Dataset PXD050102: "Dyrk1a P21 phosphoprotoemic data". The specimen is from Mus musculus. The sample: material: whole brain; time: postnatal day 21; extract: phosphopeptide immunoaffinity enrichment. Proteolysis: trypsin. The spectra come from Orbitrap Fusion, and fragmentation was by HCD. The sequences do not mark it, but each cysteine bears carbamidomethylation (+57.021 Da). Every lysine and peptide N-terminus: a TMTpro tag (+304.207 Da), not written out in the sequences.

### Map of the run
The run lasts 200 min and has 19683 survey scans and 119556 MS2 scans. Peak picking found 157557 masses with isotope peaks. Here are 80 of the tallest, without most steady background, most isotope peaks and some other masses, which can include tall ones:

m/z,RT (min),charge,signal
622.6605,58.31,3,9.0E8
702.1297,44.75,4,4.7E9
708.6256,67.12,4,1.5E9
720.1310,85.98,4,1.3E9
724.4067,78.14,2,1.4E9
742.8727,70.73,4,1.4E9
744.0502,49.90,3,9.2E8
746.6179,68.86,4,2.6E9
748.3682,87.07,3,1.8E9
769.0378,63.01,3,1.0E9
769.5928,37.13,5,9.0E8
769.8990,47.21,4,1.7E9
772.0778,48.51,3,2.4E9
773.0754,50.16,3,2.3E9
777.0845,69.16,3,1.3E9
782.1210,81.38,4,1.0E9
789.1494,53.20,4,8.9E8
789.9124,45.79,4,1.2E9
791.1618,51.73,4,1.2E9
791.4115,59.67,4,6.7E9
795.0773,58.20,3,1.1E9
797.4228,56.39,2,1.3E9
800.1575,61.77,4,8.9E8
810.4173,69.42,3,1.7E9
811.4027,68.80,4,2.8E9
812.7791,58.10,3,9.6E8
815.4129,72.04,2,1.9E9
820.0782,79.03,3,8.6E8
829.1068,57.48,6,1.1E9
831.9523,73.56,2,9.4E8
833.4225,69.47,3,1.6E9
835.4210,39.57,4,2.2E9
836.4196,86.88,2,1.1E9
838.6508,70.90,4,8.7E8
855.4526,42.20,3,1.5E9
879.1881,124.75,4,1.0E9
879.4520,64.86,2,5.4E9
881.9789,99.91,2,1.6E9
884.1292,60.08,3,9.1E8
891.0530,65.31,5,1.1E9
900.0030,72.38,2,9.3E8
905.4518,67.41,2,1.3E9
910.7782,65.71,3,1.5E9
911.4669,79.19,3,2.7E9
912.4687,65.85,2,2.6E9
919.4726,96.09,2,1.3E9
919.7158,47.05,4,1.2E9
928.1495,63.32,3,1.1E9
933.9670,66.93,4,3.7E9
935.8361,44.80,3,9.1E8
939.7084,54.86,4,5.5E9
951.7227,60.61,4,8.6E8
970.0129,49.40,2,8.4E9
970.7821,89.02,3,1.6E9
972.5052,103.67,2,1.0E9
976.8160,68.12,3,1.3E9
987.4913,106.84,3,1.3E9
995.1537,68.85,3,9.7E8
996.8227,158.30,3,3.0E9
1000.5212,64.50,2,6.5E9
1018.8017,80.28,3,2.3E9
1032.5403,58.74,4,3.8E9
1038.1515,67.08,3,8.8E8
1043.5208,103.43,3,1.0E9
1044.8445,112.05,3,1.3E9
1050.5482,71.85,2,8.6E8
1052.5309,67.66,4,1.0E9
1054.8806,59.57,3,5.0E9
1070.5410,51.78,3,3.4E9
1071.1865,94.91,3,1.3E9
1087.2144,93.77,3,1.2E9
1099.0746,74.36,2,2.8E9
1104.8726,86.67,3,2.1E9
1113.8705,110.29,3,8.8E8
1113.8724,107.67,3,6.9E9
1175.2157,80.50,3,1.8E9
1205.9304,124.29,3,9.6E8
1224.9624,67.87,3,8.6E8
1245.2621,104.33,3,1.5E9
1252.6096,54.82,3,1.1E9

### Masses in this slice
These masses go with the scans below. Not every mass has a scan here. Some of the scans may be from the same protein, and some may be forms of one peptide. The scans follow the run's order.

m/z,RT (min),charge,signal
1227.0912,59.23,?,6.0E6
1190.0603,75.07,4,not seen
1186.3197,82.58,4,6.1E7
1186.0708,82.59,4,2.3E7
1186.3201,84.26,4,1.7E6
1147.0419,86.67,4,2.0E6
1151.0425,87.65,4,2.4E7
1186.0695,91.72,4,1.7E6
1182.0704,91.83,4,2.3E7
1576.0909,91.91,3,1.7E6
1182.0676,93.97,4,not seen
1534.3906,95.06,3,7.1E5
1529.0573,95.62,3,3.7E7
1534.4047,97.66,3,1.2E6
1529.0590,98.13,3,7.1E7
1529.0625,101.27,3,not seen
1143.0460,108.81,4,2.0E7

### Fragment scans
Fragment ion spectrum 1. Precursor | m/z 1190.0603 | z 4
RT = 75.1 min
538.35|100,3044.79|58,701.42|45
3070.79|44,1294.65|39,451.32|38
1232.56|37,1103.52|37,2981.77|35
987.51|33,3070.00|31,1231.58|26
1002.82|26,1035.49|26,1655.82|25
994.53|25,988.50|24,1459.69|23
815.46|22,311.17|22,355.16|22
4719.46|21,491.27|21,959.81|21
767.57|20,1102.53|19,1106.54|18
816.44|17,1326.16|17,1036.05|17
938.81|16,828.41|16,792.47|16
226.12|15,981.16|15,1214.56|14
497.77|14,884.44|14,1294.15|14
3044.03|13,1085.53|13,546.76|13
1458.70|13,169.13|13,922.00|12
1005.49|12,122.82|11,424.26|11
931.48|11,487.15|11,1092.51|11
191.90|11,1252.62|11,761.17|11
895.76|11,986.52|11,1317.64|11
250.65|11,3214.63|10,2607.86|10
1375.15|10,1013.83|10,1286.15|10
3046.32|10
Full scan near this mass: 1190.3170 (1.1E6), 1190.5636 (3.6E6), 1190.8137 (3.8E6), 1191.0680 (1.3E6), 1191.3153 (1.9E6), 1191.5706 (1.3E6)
Annotated peaks: y2 = 538.35; y3 = 701.42; y1 = 451.32; b8-18 = 1232.56; y6 = 987.51; y8 = 1231.58; b6-98 = 994.53; y4 = 815.46; internal PVN = 311.17; internal PQE = 355.16; y7 = 1102.53; b18-98^2 = 1326.16; b13-98^2 = 1036.05; b4-98 = 792.47; internal PQ = 226.12; y8-17 = 1214.56; b6-98^2 = 497.77; b6^2 = 546.76; y10 = 1458.70; b11-98^2 = 922.00; internal PVNI = 424.26; b6 = 1092.51; b17-98^2 = 1252.62; b12-98^2 = 986.52
Best hit: RYVS[+79.9663]SDGTEKEEVTM[+15.9949]QGM[+15.9949]PQEPVNIEDGDNYSK (prob. 0.75); alternatively RYVSS[+79.9663]DGTEKEEVTM[+15.9949]QGM[+15.9949]PQEPVNIEDGDNYSK (prob. 0.15)
Source protein: Ankyrin-2 (Ank2, Q8C8R3)

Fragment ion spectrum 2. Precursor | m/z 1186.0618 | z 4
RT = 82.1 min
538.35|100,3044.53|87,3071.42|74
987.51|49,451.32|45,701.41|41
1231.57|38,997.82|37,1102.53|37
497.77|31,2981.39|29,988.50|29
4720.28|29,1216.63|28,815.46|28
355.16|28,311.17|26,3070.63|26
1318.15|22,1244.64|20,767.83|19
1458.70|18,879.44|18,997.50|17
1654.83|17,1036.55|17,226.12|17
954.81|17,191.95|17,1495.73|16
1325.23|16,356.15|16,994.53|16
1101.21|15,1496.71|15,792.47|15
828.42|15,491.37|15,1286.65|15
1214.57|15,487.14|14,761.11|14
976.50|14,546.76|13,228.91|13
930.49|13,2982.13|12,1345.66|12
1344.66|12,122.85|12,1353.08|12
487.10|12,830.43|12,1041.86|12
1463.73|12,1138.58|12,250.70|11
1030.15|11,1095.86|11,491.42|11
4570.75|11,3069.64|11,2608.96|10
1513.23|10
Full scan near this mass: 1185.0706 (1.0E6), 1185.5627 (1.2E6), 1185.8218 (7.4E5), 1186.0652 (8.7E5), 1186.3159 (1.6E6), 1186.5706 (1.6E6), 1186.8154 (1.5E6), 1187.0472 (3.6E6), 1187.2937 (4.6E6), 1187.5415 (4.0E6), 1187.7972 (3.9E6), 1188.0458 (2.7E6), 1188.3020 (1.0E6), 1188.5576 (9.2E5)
Annotated peaks: y2 = 538.35; y6 = 987.51; y1 = 451.32; y3 = 701.41; y8 = 1231.57; y7 = 1102.53; b6-98^2 = 497.77; y4 = 815.46; internal PQE = 355.16; internal PVN = 311.17; b18-98^2 = 1318.15; b17-98^2 = 1244.64; y10 = 1458.70; y12 = 1654.83; b6-98 = 994.53; b4-98 = 792.47; b6^2 = 546.76; y5 = 930.49; y9+i = 1345.66; y9 = 1344.66
Best hit: RYVS[+79.9663]SDGTEKEEVTMQGM[+15.9949]PQEPVNIEDGDNYSK (prob. 0.60); alternatively RYVSS[+79.9663]DGTEKEEVTMQGM[+15.9949]PQEPVNIEDGDNYSK (prob. 0.25); alternatively RYVS[+79.9663]SDGTEKEEVTM[+15.9949]QGMPQEPVNIEDGDNYSK (prob. 0.05)
Source protein: Ankyrin-2 (Ank2, Q8C8R3)

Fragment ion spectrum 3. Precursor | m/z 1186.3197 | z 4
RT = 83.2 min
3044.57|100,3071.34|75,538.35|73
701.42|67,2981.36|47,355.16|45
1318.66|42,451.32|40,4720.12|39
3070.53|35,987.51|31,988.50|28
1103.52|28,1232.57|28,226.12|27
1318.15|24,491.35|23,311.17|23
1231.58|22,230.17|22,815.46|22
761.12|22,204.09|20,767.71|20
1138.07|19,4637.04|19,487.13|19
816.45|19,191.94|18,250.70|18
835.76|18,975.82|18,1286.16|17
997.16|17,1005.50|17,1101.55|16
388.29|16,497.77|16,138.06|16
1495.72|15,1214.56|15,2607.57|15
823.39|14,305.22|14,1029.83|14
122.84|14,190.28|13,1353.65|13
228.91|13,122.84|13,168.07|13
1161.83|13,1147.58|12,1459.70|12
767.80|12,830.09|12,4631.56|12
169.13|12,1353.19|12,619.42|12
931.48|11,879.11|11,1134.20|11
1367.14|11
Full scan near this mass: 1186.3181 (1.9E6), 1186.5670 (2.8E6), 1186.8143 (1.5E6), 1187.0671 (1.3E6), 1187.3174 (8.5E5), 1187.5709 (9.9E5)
Annotated peaks: y2 = 538.35; y3 = 701.42; internal PQE = 355.16; y1 = 451.32; y6 = 988.50; y7 = 1103.52; y8 = 1232.57; internal PVN = 311.17; y4 = 816.45; y15^2 = 1005.50; y8-18 = 1214.56; cleaved tag = 305.22; b21^3 = 1029.83; precursor-98^4 = 1161.83; y10 = 1459.70; y5 = 931.48; b18^2 = 1367.14
Best hit: RY[+79.9663]VSSDGTEKEEVTM[+15.9949]QGMPQEPVNIEDGDN[+0.9840]YSK (prob. 0.45); alternatively RYVSS[+79.9663]DGTEKEEVTM[+15.9949]QGMPQEPVNIEDGDNYSK selected as M+1 (prob. 0.25); alternatively RYVS[+79.9663]SDGTEKEEVTM[+15.9949]QGMPQEPVNIEDGDNYSK selected as M+1 (prob. 0.15)
Source protein: Ankyrin-2 (Ank2, Q8C8R3)

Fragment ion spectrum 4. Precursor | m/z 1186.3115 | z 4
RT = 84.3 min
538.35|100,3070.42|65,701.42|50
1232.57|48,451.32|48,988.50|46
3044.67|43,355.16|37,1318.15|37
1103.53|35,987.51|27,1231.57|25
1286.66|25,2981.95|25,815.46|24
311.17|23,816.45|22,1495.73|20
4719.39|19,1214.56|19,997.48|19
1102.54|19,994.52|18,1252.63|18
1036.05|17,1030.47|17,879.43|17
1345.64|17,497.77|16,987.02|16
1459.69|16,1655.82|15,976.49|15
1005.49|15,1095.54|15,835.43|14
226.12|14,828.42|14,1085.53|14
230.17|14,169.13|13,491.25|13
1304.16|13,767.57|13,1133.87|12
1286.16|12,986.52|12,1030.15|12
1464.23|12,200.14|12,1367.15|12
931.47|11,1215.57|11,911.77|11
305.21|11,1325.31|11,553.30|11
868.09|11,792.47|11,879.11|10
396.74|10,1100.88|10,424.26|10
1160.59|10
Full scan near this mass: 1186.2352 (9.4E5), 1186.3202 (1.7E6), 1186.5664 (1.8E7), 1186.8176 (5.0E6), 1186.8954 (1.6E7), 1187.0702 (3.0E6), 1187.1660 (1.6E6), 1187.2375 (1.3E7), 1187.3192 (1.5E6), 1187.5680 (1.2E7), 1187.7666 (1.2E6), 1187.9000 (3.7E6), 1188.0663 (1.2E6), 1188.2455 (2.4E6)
Annotated peaks: y2 = 538.35; b21-17 = 3070.42; y3 = 701.42; y8 = 1232.57; y1 = 451.32; y6 = 988.50; internal PQE = 355.16; b18-98^2 = 1318.15; y7 = 1103.53; internal PVN = 311.17; y4 = 816.45; y8-18 = 1214.56; b6-98 = 994.52; b17-98^2 = 1252.63; b13-98^2 = 1036.05; y31^4 = 1030.47; y9 = 1345.64; b6-98^2 = 497.77; b12-98^2+i = 987.02; y10 = 1459.69; y12 = 1655.82; y15^2 = 1005.49; internal PQ = 226.12; y12^2 = 828.42; b12-98^2 = 986.52; b18^2 = 1367.15; y5 = 931.47; b18^3 = 911.77; cleaved tag = 305.21; internal PVNIE = 553.30; b17^3 = 868.09; b4-98 = 792.47; b4-98^2 = 396.74; internal PVNI = 424.26
Best hit: RYVS[+79.9663]SDGTEKEEVTM[+15.9949]QGMPQEPVNIEDGDN[+0.9840]YSK (prob. 0.90)
Source protein: Ankyrin-2 (Ank2, Q8C8R3)

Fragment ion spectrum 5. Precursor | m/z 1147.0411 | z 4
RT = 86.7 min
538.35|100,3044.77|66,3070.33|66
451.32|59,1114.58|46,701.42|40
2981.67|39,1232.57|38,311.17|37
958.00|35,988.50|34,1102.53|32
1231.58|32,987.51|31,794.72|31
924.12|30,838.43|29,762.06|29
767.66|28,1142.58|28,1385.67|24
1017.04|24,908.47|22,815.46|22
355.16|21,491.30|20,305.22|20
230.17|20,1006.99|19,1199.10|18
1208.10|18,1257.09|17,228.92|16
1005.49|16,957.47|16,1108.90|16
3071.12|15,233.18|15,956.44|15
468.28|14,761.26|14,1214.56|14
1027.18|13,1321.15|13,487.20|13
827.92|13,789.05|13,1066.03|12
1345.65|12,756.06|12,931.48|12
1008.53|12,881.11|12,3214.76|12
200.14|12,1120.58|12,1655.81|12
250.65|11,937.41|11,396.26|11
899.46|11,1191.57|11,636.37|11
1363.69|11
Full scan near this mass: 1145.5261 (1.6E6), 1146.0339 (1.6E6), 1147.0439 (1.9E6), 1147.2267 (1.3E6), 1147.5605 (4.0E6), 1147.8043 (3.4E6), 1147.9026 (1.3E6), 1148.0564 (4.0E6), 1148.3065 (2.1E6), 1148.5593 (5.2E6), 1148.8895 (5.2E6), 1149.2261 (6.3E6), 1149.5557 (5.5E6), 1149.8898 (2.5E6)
Annotated peaks: y2 = 538.35; y1 = 451.32; y3 = 701.42; internal PVN = 311.17; b12-98^2 = 958.00; y7 = 1102.53; y8 = 1231.58; y6 = 987.51; b5-98 = 838.43; b11-98^2 = 908.47; y4 = 815.46; internal PQE = 355.16; cleaved tag = 305.22; b12^2 = 1006.99; b1 = 468.28; y8-17 = 1214.56; y12^2 = 827.92; b13-98^2 = 1008.53; b9 = 1655.81; b3-98 = 636.37
Best hit: YVS[+79.9663]SDGTEKEEVTMQGM[+15.9949]PQEPVNIEDGDNYSK (prob. 0.45); alternatively YVS[+79.9663]SDGTEKEEVTM[+15.9949]QGMPQEPVNIEDGDNYSK (prob. 0.30); alternatively YVSS[+79.9663]DGTEKEEVTM[+15.9949]QGMPQEPVNIEDGDNYSK (prob. 0.10)
Source protein: Ankyrin-2 (Ank2, Q8C8R3)

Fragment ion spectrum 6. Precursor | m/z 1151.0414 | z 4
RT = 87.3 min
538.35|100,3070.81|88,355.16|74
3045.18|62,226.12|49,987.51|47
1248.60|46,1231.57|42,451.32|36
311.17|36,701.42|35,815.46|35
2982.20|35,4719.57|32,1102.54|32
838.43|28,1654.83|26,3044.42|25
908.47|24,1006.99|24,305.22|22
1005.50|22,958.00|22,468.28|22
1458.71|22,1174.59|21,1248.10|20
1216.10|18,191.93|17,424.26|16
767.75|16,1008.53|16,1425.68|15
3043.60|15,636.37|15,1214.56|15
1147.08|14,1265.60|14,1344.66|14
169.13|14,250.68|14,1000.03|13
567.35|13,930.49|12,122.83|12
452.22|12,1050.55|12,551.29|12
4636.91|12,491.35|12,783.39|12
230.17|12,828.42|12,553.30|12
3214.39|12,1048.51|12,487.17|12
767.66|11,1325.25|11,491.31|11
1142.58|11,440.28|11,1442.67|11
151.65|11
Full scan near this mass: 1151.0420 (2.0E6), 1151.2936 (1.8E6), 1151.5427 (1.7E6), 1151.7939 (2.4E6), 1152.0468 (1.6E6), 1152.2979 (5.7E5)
Relative to scan 4, the neutral mass is about 141.08 Da lighter. Shared peaks include that scan's y1, y2 and y3.
Annotated peaks: y2 = 538.35; internal PQE = 355.16; internal PQ = 226.12; y6 = 987.51; b17-98^2+i = 1248.60; y8 = 1231.57; y1 = 451.32; internal PVN = 311.17; y3 = 701.42; y4 = 815.46; y7 = 1102.54; b5-98 = 838.43; y12 = 1654.83; b21 = 3044.42; b11-98^2 = 908.47; b12^2 = 1006.99; cleaved tag = 305.22; b12-98^2 = 958.00; b1 = 468.28; y10 = 1458.71; b16-98^2 = 1174.59; b17-98^2 = 1248.10; internal PVNI = 424.26; b13-98^2 = 1008.53; b3-98 = 636.37; y8-17 = 1214.56; y9 = 1344.66; b2 = 567.35; y5 = 930.49; internal PQEP = 452.22; internal PQEPV = 551.29; b9^2 = 828.42; internal PVNIE = 553.30; b13-18^2 = 1048.51; a1 = 440.28
Best hit: YVS[+79.9663]SDGTEKEEVTM[+15.9949]QGM[+15.9949]PQEPVNIEDGDNYSK (prob. 0.70); alternatively YVSS[+79.9663]DGTEKEEVTM[+15.9949]QGM[+15.9949]PQEPVNIEDGDNYSK (prob. 0.25)
Source protein: Ankyrin-2 (Ank2, Q8C8R3)

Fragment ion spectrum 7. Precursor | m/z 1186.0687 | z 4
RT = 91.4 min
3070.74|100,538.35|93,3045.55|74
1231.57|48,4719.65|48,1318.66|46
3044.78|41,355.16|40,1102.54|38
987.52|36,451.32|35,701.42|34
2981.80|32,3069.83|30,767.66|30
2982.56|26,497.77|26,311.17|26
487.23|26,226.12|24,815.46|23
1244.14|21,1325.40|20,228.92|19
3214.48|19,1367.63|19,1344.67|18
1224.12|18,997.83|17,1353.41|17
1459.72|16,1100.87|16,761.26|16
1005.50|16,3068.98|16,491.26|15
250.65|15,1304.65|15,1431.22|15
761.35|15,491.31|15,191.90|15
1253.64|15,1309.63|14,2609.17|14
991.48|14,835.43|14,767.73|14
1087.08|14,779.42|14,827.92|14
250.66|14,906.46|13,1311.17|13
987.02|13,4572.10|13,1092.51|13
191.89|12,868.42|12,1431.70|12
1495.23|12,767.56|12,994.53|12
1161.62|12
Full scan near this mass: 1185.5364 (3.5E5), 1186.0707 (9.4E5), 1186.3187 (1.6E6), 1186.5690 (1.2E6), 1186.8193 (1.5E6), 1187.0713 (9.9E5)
Against scan 4, the neutral mass is about 0.97 Da lighter. Recurring here: scan 4's y1, y2 and y3. Moved by the same mass: that scan's y4 to 815.46, y6 to 987.52, y7 to 1102.54, y8 to 1231.57, y9 to 1344.67.
Annotated peaks: y2 = 538.35; y8 = 1231.57; internal PQE = 355.16; y7 = 1102.54; y6 = 987.52; y1 = 451.32; y3 = 701.42; b6-98^2 = 497.77; internal PVN = 311.17; y4 = 815.46; y9 = 1344.67; b16-98^2 = 1224.12; y12^2 = 827.92; b10^2 = 906.46; b6 = 1092.51; b21-98^2 = 1495.23; b6-98 = 994.53
Best hit: RYVS[+79.9663]SDGTEKEEVTM[+15.9949]QGMPQEPVNIEDGDNYSK (prob. 0.60); alternatively RYVSS[+79.9663]DGTEKEEVTM[+15.9949]QGMPQEPVNIEDGDNYSK (prob. 0.30)
Source protein: Ankyrin-2 (Ank2, Q8C8R3)

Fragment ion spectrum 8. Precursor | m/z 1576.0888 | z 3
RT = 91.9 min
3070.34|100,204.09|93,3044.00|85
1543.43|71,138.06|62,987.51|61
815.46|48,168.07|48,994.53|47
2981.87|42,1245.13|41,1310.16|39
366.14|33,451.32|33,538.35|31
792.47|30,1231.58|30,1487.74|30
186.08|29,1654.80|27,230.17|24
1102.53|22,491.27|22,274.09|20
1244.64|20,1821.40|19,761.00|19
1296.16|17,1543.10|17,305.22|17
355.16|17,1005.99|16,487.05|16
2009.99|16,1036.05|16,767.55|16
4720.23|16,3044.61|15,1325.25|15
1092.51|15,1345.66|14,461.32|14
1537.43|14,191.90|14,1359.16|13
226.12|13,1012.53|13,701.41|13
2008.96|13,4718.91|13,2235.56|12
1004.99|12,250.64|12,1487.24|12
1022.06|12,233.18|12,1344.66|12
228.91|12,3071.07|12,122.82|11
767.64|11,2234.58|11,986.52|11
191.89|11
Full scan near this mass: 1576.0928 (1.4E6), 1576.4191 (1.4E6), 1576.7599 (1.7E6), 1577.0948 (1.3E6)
Annotated peaks: precursor-98^3+i = 1543.43; y6 = 987.51; y4 = 815.46; b6-98 = 994.53; b17-98^2+i = 1245.13; b18-98^2 = 1310.16; y1 = 451.32; y2 = 538.35; b4-98 = 792.47; y8 = 1231.58; b21-98^2+i = 1487.74; y12 = 1654.80; y7 = 1102.53; b17-98^2 = 1244.64; precursor-98^3 = 1543.10; cleaved tag = 305.22; internal PQE = 355.16; b13-98^2 = 1036.05; b6 = 1092.51; y9+i = 1345.66; b1 = 461.32; b18^2 = 1359.16; y3 = 701.41; y15 = 2008.96; y15^2 = 1004.99; b21-98^2 = 1487.24; y9 = 1344.66; b12-98^2 = 986.52
Best hit: RYVS[+79.9663]SDGTEKEEVTMQGMPQEPVNIEDGDNYSK selected as M+1 (prob. 0.70); alternatively RYVSS[+79.9663]DGTEKEEVTMQGMPQEPVNIEDGDNYSK selected as M+1 (prob. 0.15); alternatively RYVSSDGT[+79.9663]EKEEVTMQGMPQEPVNIEDGDNYSK selected as M+1 (prob. 0.10)
Source protein: Ankyrin-2 (Ank2, Q8C8R3)

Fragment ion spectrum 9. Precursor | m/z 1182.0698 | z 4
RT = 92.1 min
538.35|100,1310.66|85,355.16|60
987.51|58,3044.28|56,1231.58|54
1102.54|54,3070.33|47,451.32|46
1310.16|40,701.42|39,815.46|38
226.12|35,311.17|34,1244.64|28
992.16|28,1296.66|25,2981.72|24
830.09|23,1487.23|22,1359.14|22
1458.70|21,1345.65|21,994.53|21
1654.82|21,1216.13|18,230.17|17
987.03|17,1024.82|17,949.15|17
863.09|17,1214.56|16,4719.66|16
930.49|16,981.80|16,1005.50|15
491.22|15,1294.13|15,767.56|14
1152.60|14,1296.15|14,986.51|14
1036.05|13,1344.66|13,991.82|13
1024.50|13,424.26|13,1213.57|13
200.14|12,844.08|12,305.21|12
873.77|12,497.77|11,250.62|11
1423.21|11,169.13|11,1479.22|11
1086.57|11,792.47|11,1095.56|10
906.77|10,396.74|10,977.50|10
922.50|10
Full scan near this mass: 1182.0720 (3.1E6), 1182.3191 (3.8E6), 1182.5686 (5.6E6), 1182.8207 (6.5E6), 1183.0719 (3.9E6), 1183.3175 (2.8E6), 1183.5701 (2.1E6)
Relative to scan 4, this peptide measures about 16.97 Da lighter. Shared peaks include that scan's y1, y2 and y3.
Annotated peaks: y2 = 538.35; b18-98^2+i = 1310.66; internal PQE = 355.16; y6 = 987.51; y8 = 1231.58; y7 = 1102.54; y1 = 451.32; b18-98^2 = 1310.16; y3 = 701.42; y4 = 815.46; internal PQ = 226.12; internal PVN = 311.17; b17-98^2 = 1244.64; b21-98^2 = 1487.23; b18^2 = 1359.14; y10 = 1458.70; b6-98 = 994.53; y12 = 1654.82; b16-98^2 = 1216.13; y8-18+i = 1214.56; y5 = 930.49; b8-98 = 1152.60; b12-98^2 = 986.51; b13-98^2 = 1036.05; y9 = 1344.66; internal PVNI = 424.26; y8-18 = 1213.57; cleaved tag = 305.21; b6-98^2 = 497.77; b14-98^2 = 1086.57; b4-98 = 792.47; b4-98^2 = 396.74
Best hit: RYVS[+79.9663]SDGTEKEEVTMQGMPQEPVNIEDGDNYSK (prob. 0.95)
Source protein: Ankyrin-2 (Ank2, Q8C8R3)

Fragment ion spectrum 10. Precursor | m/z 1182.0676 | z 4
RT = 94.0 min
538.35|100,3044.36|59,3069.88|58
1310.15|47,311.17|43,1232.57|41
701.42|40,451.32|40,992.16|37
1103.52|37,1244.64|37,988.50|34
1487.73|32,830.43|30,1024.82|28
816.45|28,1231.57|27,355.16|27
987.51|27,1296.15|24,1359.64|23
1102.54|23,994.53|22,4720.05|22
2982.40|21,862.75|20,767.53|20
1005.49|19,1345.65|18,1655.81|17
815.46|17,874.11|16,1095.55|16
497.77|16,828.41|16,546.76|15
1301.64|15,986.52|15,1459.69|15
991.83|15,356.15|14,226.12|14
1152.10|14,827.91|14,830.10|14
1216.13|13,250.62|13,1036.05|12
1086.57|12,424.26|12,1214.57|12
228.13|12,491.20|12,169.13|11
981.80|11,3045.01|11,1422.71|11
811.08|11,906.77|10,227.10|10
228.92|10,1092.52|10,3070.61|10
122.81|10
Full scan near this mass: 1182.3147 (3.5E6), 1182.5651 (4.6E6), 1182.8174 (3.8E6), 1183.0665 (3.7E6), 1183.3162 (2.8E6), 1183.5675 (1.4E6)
The same precursor as scan 9, but 2 min later. Shared peaks include that scan's y1, y2, y3, y4, y6, y7 and y8.
Annotated peaks: y2 = 538.35; b18-98^2 = 1310.15; internal PVN = 311.17; b8-18 = 1232.57; y3 = 701.42; y1 = 451.32; b17-98^2 = 1244.64; y8 = 1231.57; internal PQE = 355.16; y6 = 987.51; y7 = 1102.54; b6-98 = 994.53; b17^3 = 862.75; y4 = 815.46; b6-98^2 = 497.77; y12^2+i = 828.41; b6^2 = 546.76; b12-98^2 = 986.52; internal PQ = 226.12; b15-98^2 = 1152.10; y12^2 = 827.91; b16-98^2 = 1216.13; b13-98^2 = 1036.05; b14-98^2 = 1086.57; internal PVNI = 424.26; internal NI = 228.13; b20-98^2 = 1422.71; internal EP = 227.10
Best hit: RYVS[+79.9663]SDGTEKEEVTMQGMPQEPVNIEDGDNYSK (prob. 0.65); alternatively RYVSS[+79.9663]DGTEKEEVTMQGMPQEPVNIEDGDNYSK (prob. 0.30)
Source protein: Ankyrin-2 (Ank2, Q8C8R3)

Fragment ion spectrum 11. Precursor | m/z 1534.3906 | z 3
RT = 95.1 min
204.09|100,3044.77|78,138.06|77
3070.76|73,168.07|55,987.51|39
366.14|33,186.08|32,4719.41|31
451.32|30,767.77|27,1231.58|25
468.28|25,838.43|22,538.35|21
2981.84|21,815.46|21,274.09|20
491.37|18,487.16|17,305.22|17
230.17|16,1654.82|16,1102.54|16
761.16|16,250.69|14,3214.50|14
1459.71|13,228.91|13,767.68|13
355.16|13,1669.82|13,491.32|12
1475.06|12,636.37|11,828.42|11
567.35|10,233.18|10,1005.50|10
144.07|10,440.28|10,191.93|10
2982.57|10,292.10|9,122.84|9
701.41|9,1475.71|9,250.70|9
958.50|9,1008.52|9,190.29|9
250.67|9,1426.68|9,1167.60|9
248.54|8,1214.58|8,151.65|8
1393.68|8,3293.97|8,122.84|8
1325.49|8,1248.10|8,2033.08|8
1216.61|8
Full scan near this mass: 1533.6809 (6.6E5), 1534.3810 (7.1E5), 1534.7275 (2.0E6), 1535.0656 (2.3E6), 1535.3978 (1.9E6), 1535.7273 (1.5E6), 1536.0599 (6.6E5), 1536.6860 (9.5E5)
Compared with scan 9, this peptide measures about 124.10 Da lighter. Recurring here: that scan's y1, y2, y3, y4, y6, y7, y8 and y12.
Annotated peaks: y6 = 987.51; y1 = 451.32; y8 = 1231.58; b1 = 468.28; b5-98 = 838.43; y2 = 538.35; y4 = 815.46; cleaved tag = 305.22; y12 = 1654.82; y7 = 1102.54; internal PQE = 355.16; b3-98 = 636.37; b9^2 = 828.42; b2 = 567.35; a1 = 440.28; y3 = 701.41; b13-98^2 = 1008.52; b16-18^2 = 1214.58; b17-98^2 = 1248.10
Best hit: YVS[+79.9663]SDGTEKEEVTM[+15.9949]QGM[+15.9949]PQEPVNIEDGDNYSK (prob. 0.55); alternatively YVSS[+79.9663]DGTEKEEVTM[+15.9949]QGM[+15.9949]PQEPVNIEDGDNYSK (prob. 0.30)
Source protein: Ankyrin-2 (Ank2, Q8C8R3)

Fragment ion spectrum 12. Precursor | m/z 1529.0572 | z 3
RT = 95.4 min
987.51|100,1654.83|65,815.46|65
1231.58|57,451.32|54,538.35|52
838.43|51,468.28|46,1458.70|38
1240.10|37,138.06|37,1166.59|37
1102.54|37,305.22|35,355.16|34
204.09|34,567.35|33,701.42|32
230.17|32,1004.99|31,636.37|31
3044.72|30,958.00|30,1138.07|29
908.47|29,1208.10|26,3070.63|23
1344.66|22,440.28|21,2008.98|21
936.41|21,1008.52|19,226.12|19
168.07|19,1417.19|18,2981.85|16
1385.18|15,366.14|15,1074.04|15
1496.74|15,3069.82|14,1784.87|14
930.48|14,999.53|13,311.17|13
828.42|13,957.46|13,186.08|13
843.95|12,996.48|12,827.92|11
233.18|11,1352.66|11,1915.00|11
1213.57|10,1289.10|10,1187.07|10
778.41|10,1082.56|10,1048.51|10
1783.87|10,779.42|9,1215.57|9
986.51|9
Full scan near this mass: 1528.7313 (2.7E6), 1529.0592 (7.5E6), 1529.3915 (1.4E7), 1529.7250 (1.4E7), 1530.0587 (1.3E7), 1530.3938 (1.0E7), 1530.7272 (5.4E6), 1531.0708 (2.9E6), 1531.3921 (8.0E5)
Relative to scan 9, the neutral mass is about 140.10 Da lighter. The peaks in common include that scan's y4, y5, y6, y7, y8, y9, y10 and y12. Moved by the same mass, divided by the ion's charge: that scan's b18^2 to 1289.10 (b17^2 here).
Annotated peaks: y6 = 987.51; y12 = 1654.83; y4 = 815.46; y8 = 1231.58; y1 = 451.32; y2 = 538.35; b5-98 = 838.43; b1 = 468.28; y10 = 1458.70; b17-98^2 = 1240.10; b16-98^2 = 1166.59; y7 = 1102.54; cleaved tag = 305.22; internal PQE = 355.16; b2 = 567.35; y3 = 701.42; y15^2 = 1004.99; b3-98 = 636.37; b12-98^2 = 958.00; b15-98^2 = 1138.07; b11-98^2 = 908.47; y9 = 1344.66; a1 = 440.28; y15 = 2008.98; b5 = 936.41; b13-98^2 = 1008.52; internal PQ = 226.12; b20-98^2 = 1417.19; b14-98^2 = 1074.04; b10 = 1784.87; y5 = 930.48; internal PVN = 311.17; b9^2 = 828.42; b11^2 = 957.46; b10-98^2 = 843.95; y12^2 = 827.92; b19-98^2 = 1352.66; b12-98 = 1915.00; y8-18 = 1213.57; b17^2 = 1289.10; b15^2 = 1187.07; b13-18^2 = 1048.51; y13 = 1783.87; b9-98^2 = 779.42; b16^2 = 1215.57
Best hit: YVS[+79.9663]SDGTEKEEVTMQGM[+15.9949]PQEPVNIEDGDNYSK (prob. 0.75); alternatively YVSS[+79.9663]DGTEKEEVTMQGM[+15.9949]PQEPVNIEDGDNYSK (prob. 0.20)
Source protein: Ankyrin-2 (Ank2, Q8C8R3)

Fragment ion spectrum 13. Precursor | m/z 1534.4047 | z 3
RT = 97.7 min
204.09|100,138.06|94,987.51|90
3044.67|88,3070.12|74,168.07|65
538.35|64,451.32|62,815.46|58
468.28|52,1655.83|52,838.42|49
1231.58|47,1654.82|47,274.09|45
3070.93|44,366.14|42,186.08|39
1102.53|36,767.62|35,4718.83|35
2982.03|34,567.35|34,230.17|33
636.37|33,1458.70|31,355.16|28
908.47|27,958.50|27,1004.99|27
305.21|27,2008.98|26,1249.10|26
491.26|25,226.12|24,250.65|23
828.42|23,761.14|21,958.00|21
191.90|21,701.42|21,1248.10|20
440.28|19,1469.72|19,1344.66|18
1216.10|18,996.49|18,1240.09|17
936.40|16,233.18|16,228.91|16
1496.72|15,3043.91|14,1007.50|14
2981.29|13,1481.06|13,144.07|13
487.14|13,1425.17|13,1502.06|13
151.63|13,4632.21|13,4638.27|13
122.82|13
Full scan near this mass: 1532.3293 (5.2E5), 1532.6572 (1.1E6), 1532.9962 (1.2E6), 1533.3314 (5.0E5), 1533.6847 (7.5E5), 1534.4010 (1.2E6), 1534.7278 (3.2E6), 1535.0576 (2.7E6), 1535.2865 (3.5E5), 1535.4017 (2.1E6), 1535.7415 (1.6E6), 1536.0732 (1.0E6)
Against scan 9, this peptide measures about 124.06 Da lighter. The peaks in common include that scan's y3, y4, y6, y7, y8, y9, y10 and y12.
Annotated peaks: y6 = 987.51; y2 = 538.35; y1 = 451.32; y4 = 815.46; b1 = 468.28; b9 = 1655.83; b5-98 = 838.42; y8 = 1231.58; y12 = 1654.82; y7 = 1102.53; b2 = 567.35; b3-98 = 636.37; y10 = 1458.70; internal PQE = 355.16; b11-98^2 = 908.47; b12-98^2+i = 958.50; y15^2 = 1004.99; cleaved tag = 305.21; y15 = 2008.98; internal PQ = 226.12; b9^2 = 828.42; b12-98^2 = 958.00; y3 = 701.42; b17-98^2 = 1248.10; a1 = 440.28; y9 = 1344.66; b7-98 = 996.49; b5 = 936.40; b20-98^2 = 1425.17
Best hit: YVS[+79.9663]SDGTEKEEVTM[+15.9949]QGM[+15.9949]PQEPVNIEDGDNYSK (prob. 0.70); alternatively YVSS[+79.9663]DGTEKEEVTM[+15.9949]QGM[+15.9949]PQEPVNIEDGDNYSK (prob. 0.20)
Source protein: Ankyrin-2 (Ank2, Q8C8R3)

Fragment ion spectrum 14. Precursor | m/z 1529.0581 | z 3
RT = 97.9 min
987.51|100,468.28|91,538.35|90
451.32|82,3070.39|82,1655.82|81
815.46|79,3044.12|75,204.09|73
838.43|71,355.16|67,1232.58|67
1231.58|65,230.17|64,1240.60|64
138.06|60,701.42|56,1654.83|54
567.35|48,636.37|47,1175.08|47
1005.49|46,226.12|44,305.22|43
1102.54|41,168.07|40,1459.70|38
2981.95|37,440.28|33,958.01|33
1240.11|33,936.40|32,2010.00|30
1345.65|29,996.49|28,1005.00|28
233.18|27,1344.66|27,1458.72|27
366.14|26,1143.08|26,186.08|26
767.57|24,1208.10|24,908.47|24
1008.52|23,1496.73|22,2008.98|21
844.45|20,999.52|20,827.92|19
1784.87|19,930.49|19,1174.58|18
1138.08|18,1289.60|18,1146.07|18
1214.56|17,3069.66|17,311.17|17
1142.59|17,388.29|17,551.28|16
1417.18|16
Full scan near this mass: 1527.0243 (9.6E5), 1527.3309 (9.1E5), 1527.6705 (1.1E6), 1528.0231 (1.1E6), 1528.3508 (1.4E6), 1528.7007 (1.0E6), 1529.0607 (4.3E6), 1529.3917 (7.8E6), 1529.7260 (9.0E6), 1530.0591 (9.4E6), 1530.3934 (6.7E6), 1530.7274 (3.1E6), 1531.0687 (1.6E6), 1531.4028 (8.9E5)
Relative to scan 9, this peptide measures about 140.10 Da lighter. The peaks in common include that scan's y3, y4, y5, y6, y7, y8, y9 and y12.
Annotated peaks: y6 = 987.51; b1 = 468.28; y2 = 538.35; y1 = 451.32; b9 = 1655.82; y4 = 815.46; b5-98 = 838.43; internal PQE = 355.16; y8+i = 1232.58; y8 = 1231.58; b17-98^2+i = 1240.60; y3 = 701.42; y12 = 1654.83; b2 = 567.35; b3-98 = 636.37; b16-98^2+i = 1175.08; y15^2+i = 1005.49; internal PQ = 226.12; cleaved tag = 305.22; y7 = 1102.54; a1 = 440.28; b12-98^2 = 958.01; b17-98^2 = 1240.11; b5 = 936.40; y15+i = 2010.00; y9+i = 1345.65; y15^2 = 1005.00; y9 = 1344.66; b11-98^2 = 908.47; b13-98^2 = 1008.52; y15 = 2008.98; y12^2 = 827.92; b10 = 1784.87; y5 = 930.49; b16-98^2 = 1174.58; b15-98^2 = 1146.07; internal PVN = 311.17; internal PQEPV = 551.28; b20-98^2 = 1417.18
Best hit: YVS[+79.9663]SDGTEKEEVTM[+15.9949]QGMPQEPVNIEDGDNYSK (prob. 0.75); alternatively YVSS[+79.9663]DGTEKEEVTM[+15.9949]QGMPQEPVNIEDGDNYSK (prob. 0.20)
Source protein: Ankyrin-2 (Ank2, Q8C8R3)

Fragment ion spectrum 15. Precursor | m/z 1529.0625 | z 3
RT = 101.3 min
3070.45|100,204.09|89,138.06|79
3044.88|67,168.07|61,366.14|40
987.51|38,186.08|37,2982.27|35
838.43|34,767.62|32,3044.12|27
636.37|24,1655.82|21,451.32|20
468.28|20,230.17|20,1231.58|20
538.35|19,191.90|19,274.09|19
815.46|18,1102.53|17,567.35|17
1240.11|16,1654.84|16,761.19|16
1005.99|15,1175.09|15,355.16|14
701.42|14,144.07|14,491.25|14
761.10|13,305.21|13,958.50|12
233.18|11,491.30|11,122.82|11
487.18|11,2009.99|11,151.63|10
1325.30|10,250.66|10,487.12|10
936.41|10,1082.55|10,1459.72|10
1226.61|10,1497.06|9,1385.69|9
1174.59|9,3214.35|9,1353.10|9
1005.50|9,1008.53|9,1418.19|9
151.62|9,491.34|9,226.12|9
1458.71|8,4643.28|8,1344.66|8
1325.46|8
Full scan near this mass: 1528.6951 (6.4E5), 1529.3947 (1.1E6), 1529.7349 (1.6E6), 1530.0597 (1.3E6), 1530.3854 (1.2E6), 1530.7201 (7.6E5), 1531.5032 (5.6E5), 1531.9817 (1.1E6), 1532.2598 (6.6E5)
Against scan 9, this peptide measures about 140.08 Da lighter. Recurring here: scan 9's y3, y4, y6, y7, y8, y9, y10 and y12.
Annotated peaks: y6 = 987.51; b5-98 = 838.43; b3-98 = 636.37; b9 = 1655.82; y1 = 451.32; b1 = 468.28; y8 = 1231.58; y2 = 538.35; y4 = 815.46; y7 = 1102.53; b2 = 567.35; b17-98^2 = 1240.11; y12 = 1654.84; b16-98^2+i = 1175.09; internal PQE = 355.16; y3 = 701.42; cleaved tag = 305.21; b5 = 936.41; y10+i = 1459.72; b16-98^2 = 1174.59; b13-98^2 = 1008.53; y10 = 1458.71; y9 = 1344.66
Best hit: YVS[+79.9663]SDGTEKEEVTM[+15.9949]QGMPQEPVNIEDGDNYSK (prob. 0.75); alternatively YVSS[+79.9663]DGTEKEEVTM[+15.9949]QGMPQEPVNIEDGDNYSK (prob. 0.15); alternatively YVS[+79.9663]SDGTEKEEVTMQGM[+15.9949]PQEPVNIEDGDNYSK (prob. 0.05)
Source protein: Ankyrin-2 (Ank2, Q8C8R3)

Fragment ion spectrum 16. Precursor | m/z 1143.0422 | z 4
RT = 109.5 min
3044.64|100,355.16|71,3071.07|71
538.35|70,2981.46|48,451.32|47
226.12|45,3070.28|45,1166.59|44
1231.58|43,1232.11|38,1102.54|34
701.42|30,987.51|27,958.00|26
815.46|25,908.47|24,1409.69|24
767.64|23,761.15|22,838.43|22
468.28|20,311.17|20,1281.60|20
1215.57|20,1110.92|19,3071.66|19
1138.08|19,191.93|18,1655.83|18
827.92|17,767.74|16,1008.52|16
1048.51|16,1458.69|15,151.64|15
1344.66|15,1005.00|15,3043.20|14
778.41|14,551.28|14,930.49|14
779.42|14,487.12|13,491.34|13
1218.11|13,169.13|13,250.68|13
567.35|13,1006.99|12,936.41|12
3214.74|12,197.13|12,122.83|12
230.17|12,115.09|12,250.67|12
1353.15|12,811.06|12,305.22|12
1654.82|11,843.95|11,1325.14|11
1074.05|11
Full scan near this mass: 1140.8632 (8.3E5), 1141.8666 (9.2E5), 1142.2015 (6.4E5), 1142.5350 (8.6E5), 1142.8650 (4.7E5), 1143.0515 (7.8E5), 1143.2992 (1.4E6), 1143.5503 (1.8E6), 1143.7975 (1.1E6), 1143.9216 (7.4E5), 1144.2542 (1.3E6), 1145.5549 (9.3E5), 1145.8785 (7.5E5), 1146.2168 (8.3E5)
Relative to scan 9, the neutral mass is about 156.11 Da lighter. Recurring here: that scan's y4, y5, y6, y7, y8, y9, y10 and y12.
Annotated peaks: internal PQE = 355.16; y2 = 538.35; y1 = 451.32; internal PQ = 226.12; b16-98^2 = 1166.59; y8 = 1231.58; b17-98^2 = 1232.11; y7 = 1102.54; y3 = 701.42; y6 = 987.51; b12-98^2 = 958.00; y4 = 815.46; b11-98^2 = 908.47; b5-98 = 838.43; b1 = 468.28; internal PVN = 311.17; b16^2 = 1215.57; b15-98^2 = 1138.08; b9 = 1655.83; y12^2 = 827.92; b13-98^2 = 1008.52; b13-18^2 = 1048.51; y10 = 1458.69; y9 = 1344.66; y15^2 = 1005.00; internal PQEPV = 551.28; y5 = 930.49; b9-98^2 = 779.42; internal PV-28 = 169.13; b2 = 567.35; b12^2 = 1006.99; b5 = 936.41; internal PV = 197.13; cleaved tag = 305.22; y12 = 1654.82; b10-98^2 = 843.95; b14-98^2 = 1074.05
Best hit: YVS[+79.9663]SDGTEKEEVTMQGMPQEPVNIEDGDNYSK (prob. 0.70); alternatively YVSS[+79.9663]DGTEKEEVTMQGMPQEPVNIEDGDNYSK (prob. 0.25)
Source protein: Ankyrin-2 (Ank2, Q8C8R3)

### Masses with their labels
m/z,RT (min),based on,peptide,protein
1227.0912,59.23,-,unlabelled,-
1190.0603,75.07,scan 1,RYVS[+79.9663]SDGTEKEEVTM[+15.9949]QGM[+15.9949]PQEPVNIEDGDNYSK (site uncertain),Ank2
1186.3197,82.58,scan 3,RY[+79.9663]VSSDGTEKEEVTM[+15.9949]QGMPQEPVNIEDGDN[+0.9840]YSK (modification uncertain),Ank2
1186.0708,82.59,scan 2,RYVS[+79.9663]SDGTEKEEVTMQGM[+15.9949]PQEPVNIEDGDNYSK (site uncertain),Ank2
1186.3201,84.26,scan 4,RYVS[+79.9663]SDGTEKEEVTM[+15.9949]QGMPQEPVNIEDGDN[+0.9840]YSK,Ank2
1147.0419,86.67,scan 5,YVS[+79.9663]SDGTEKEEVTMQGM[+15.9949]PQEPVNIEDGDNYSK (site uncertain),Ank2
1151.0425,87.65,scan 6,YVS[+79.9663]SDGTEKEEVTM[+15.9949]QGM[+15.9949]PQEPVNIEDGDNYSK (site uncertain),Ank2
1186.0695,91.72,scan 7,RYVS[+79.9663]SDGTEKEEVTM[+15.9949]QGMPQEPVNIEDGDNYSK (site uncertain),Ank2
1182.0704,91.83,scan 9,RYVS[+79.9663]SDGTEKEEVTMQGMPQEPVNIEDGDNYSK,Ank2
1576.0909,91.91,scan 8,RYVS[+79.9663]SDGTEKEEVTMQGMPQEPVNIEDGDNYSK selected as M+1 (site uncertain),Ank2
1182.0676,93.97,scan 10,RYVS[+79.9663]SDGTEKEEVTMQGMPQEPVNIEDGDNYSK (site uncertain),Ank2
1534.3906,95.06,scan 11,YVS[+79.9663]SDGTEKEEVTM[+15.9949]QGM[+15.9949]PQEPVNIEDGDNYSK (site uncertain),Ank2
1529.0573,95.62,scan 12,YVS[+79.9663]SDGTEKEEVTMQGM[+15.9949]PQEPVNIEDGDNYSK (site uncertain),Ank2
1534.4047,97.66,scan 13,YVS[+79.9663]SDGTEKEEVTM[+15.9949]QGM[+15.9949]PQEPVNIEDGDNYSK (site uncertain),Ank2
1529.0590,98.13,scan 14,YVS[+79.9663]SDGTEKEEVTM[+15.9949]QGMPQEPVNIEDGDNYSK (site uncertain),Ank2
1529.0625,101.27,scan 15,YVS[+79.9663]SDGTEKEEVTM[+15.9949]QGMPQEPVNIEDGDNYSK (site uncertain),Ank2
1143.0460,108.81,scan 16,YVS[+79.9663]SDGTEKEEVTMQGMPQEPVNIEDGDNYSK (site uncertain),Ank2

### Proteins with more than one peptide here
- Scans 1, 2, 3, 4, 5, 6, 7, 8, 9, 10, 11, 12, 13, 14, 15 and 16: 2 peptides of Ankyrin-2 (Ank2, Q8C8R3). These scans cover residues 3847-3879 of its 3898 residues.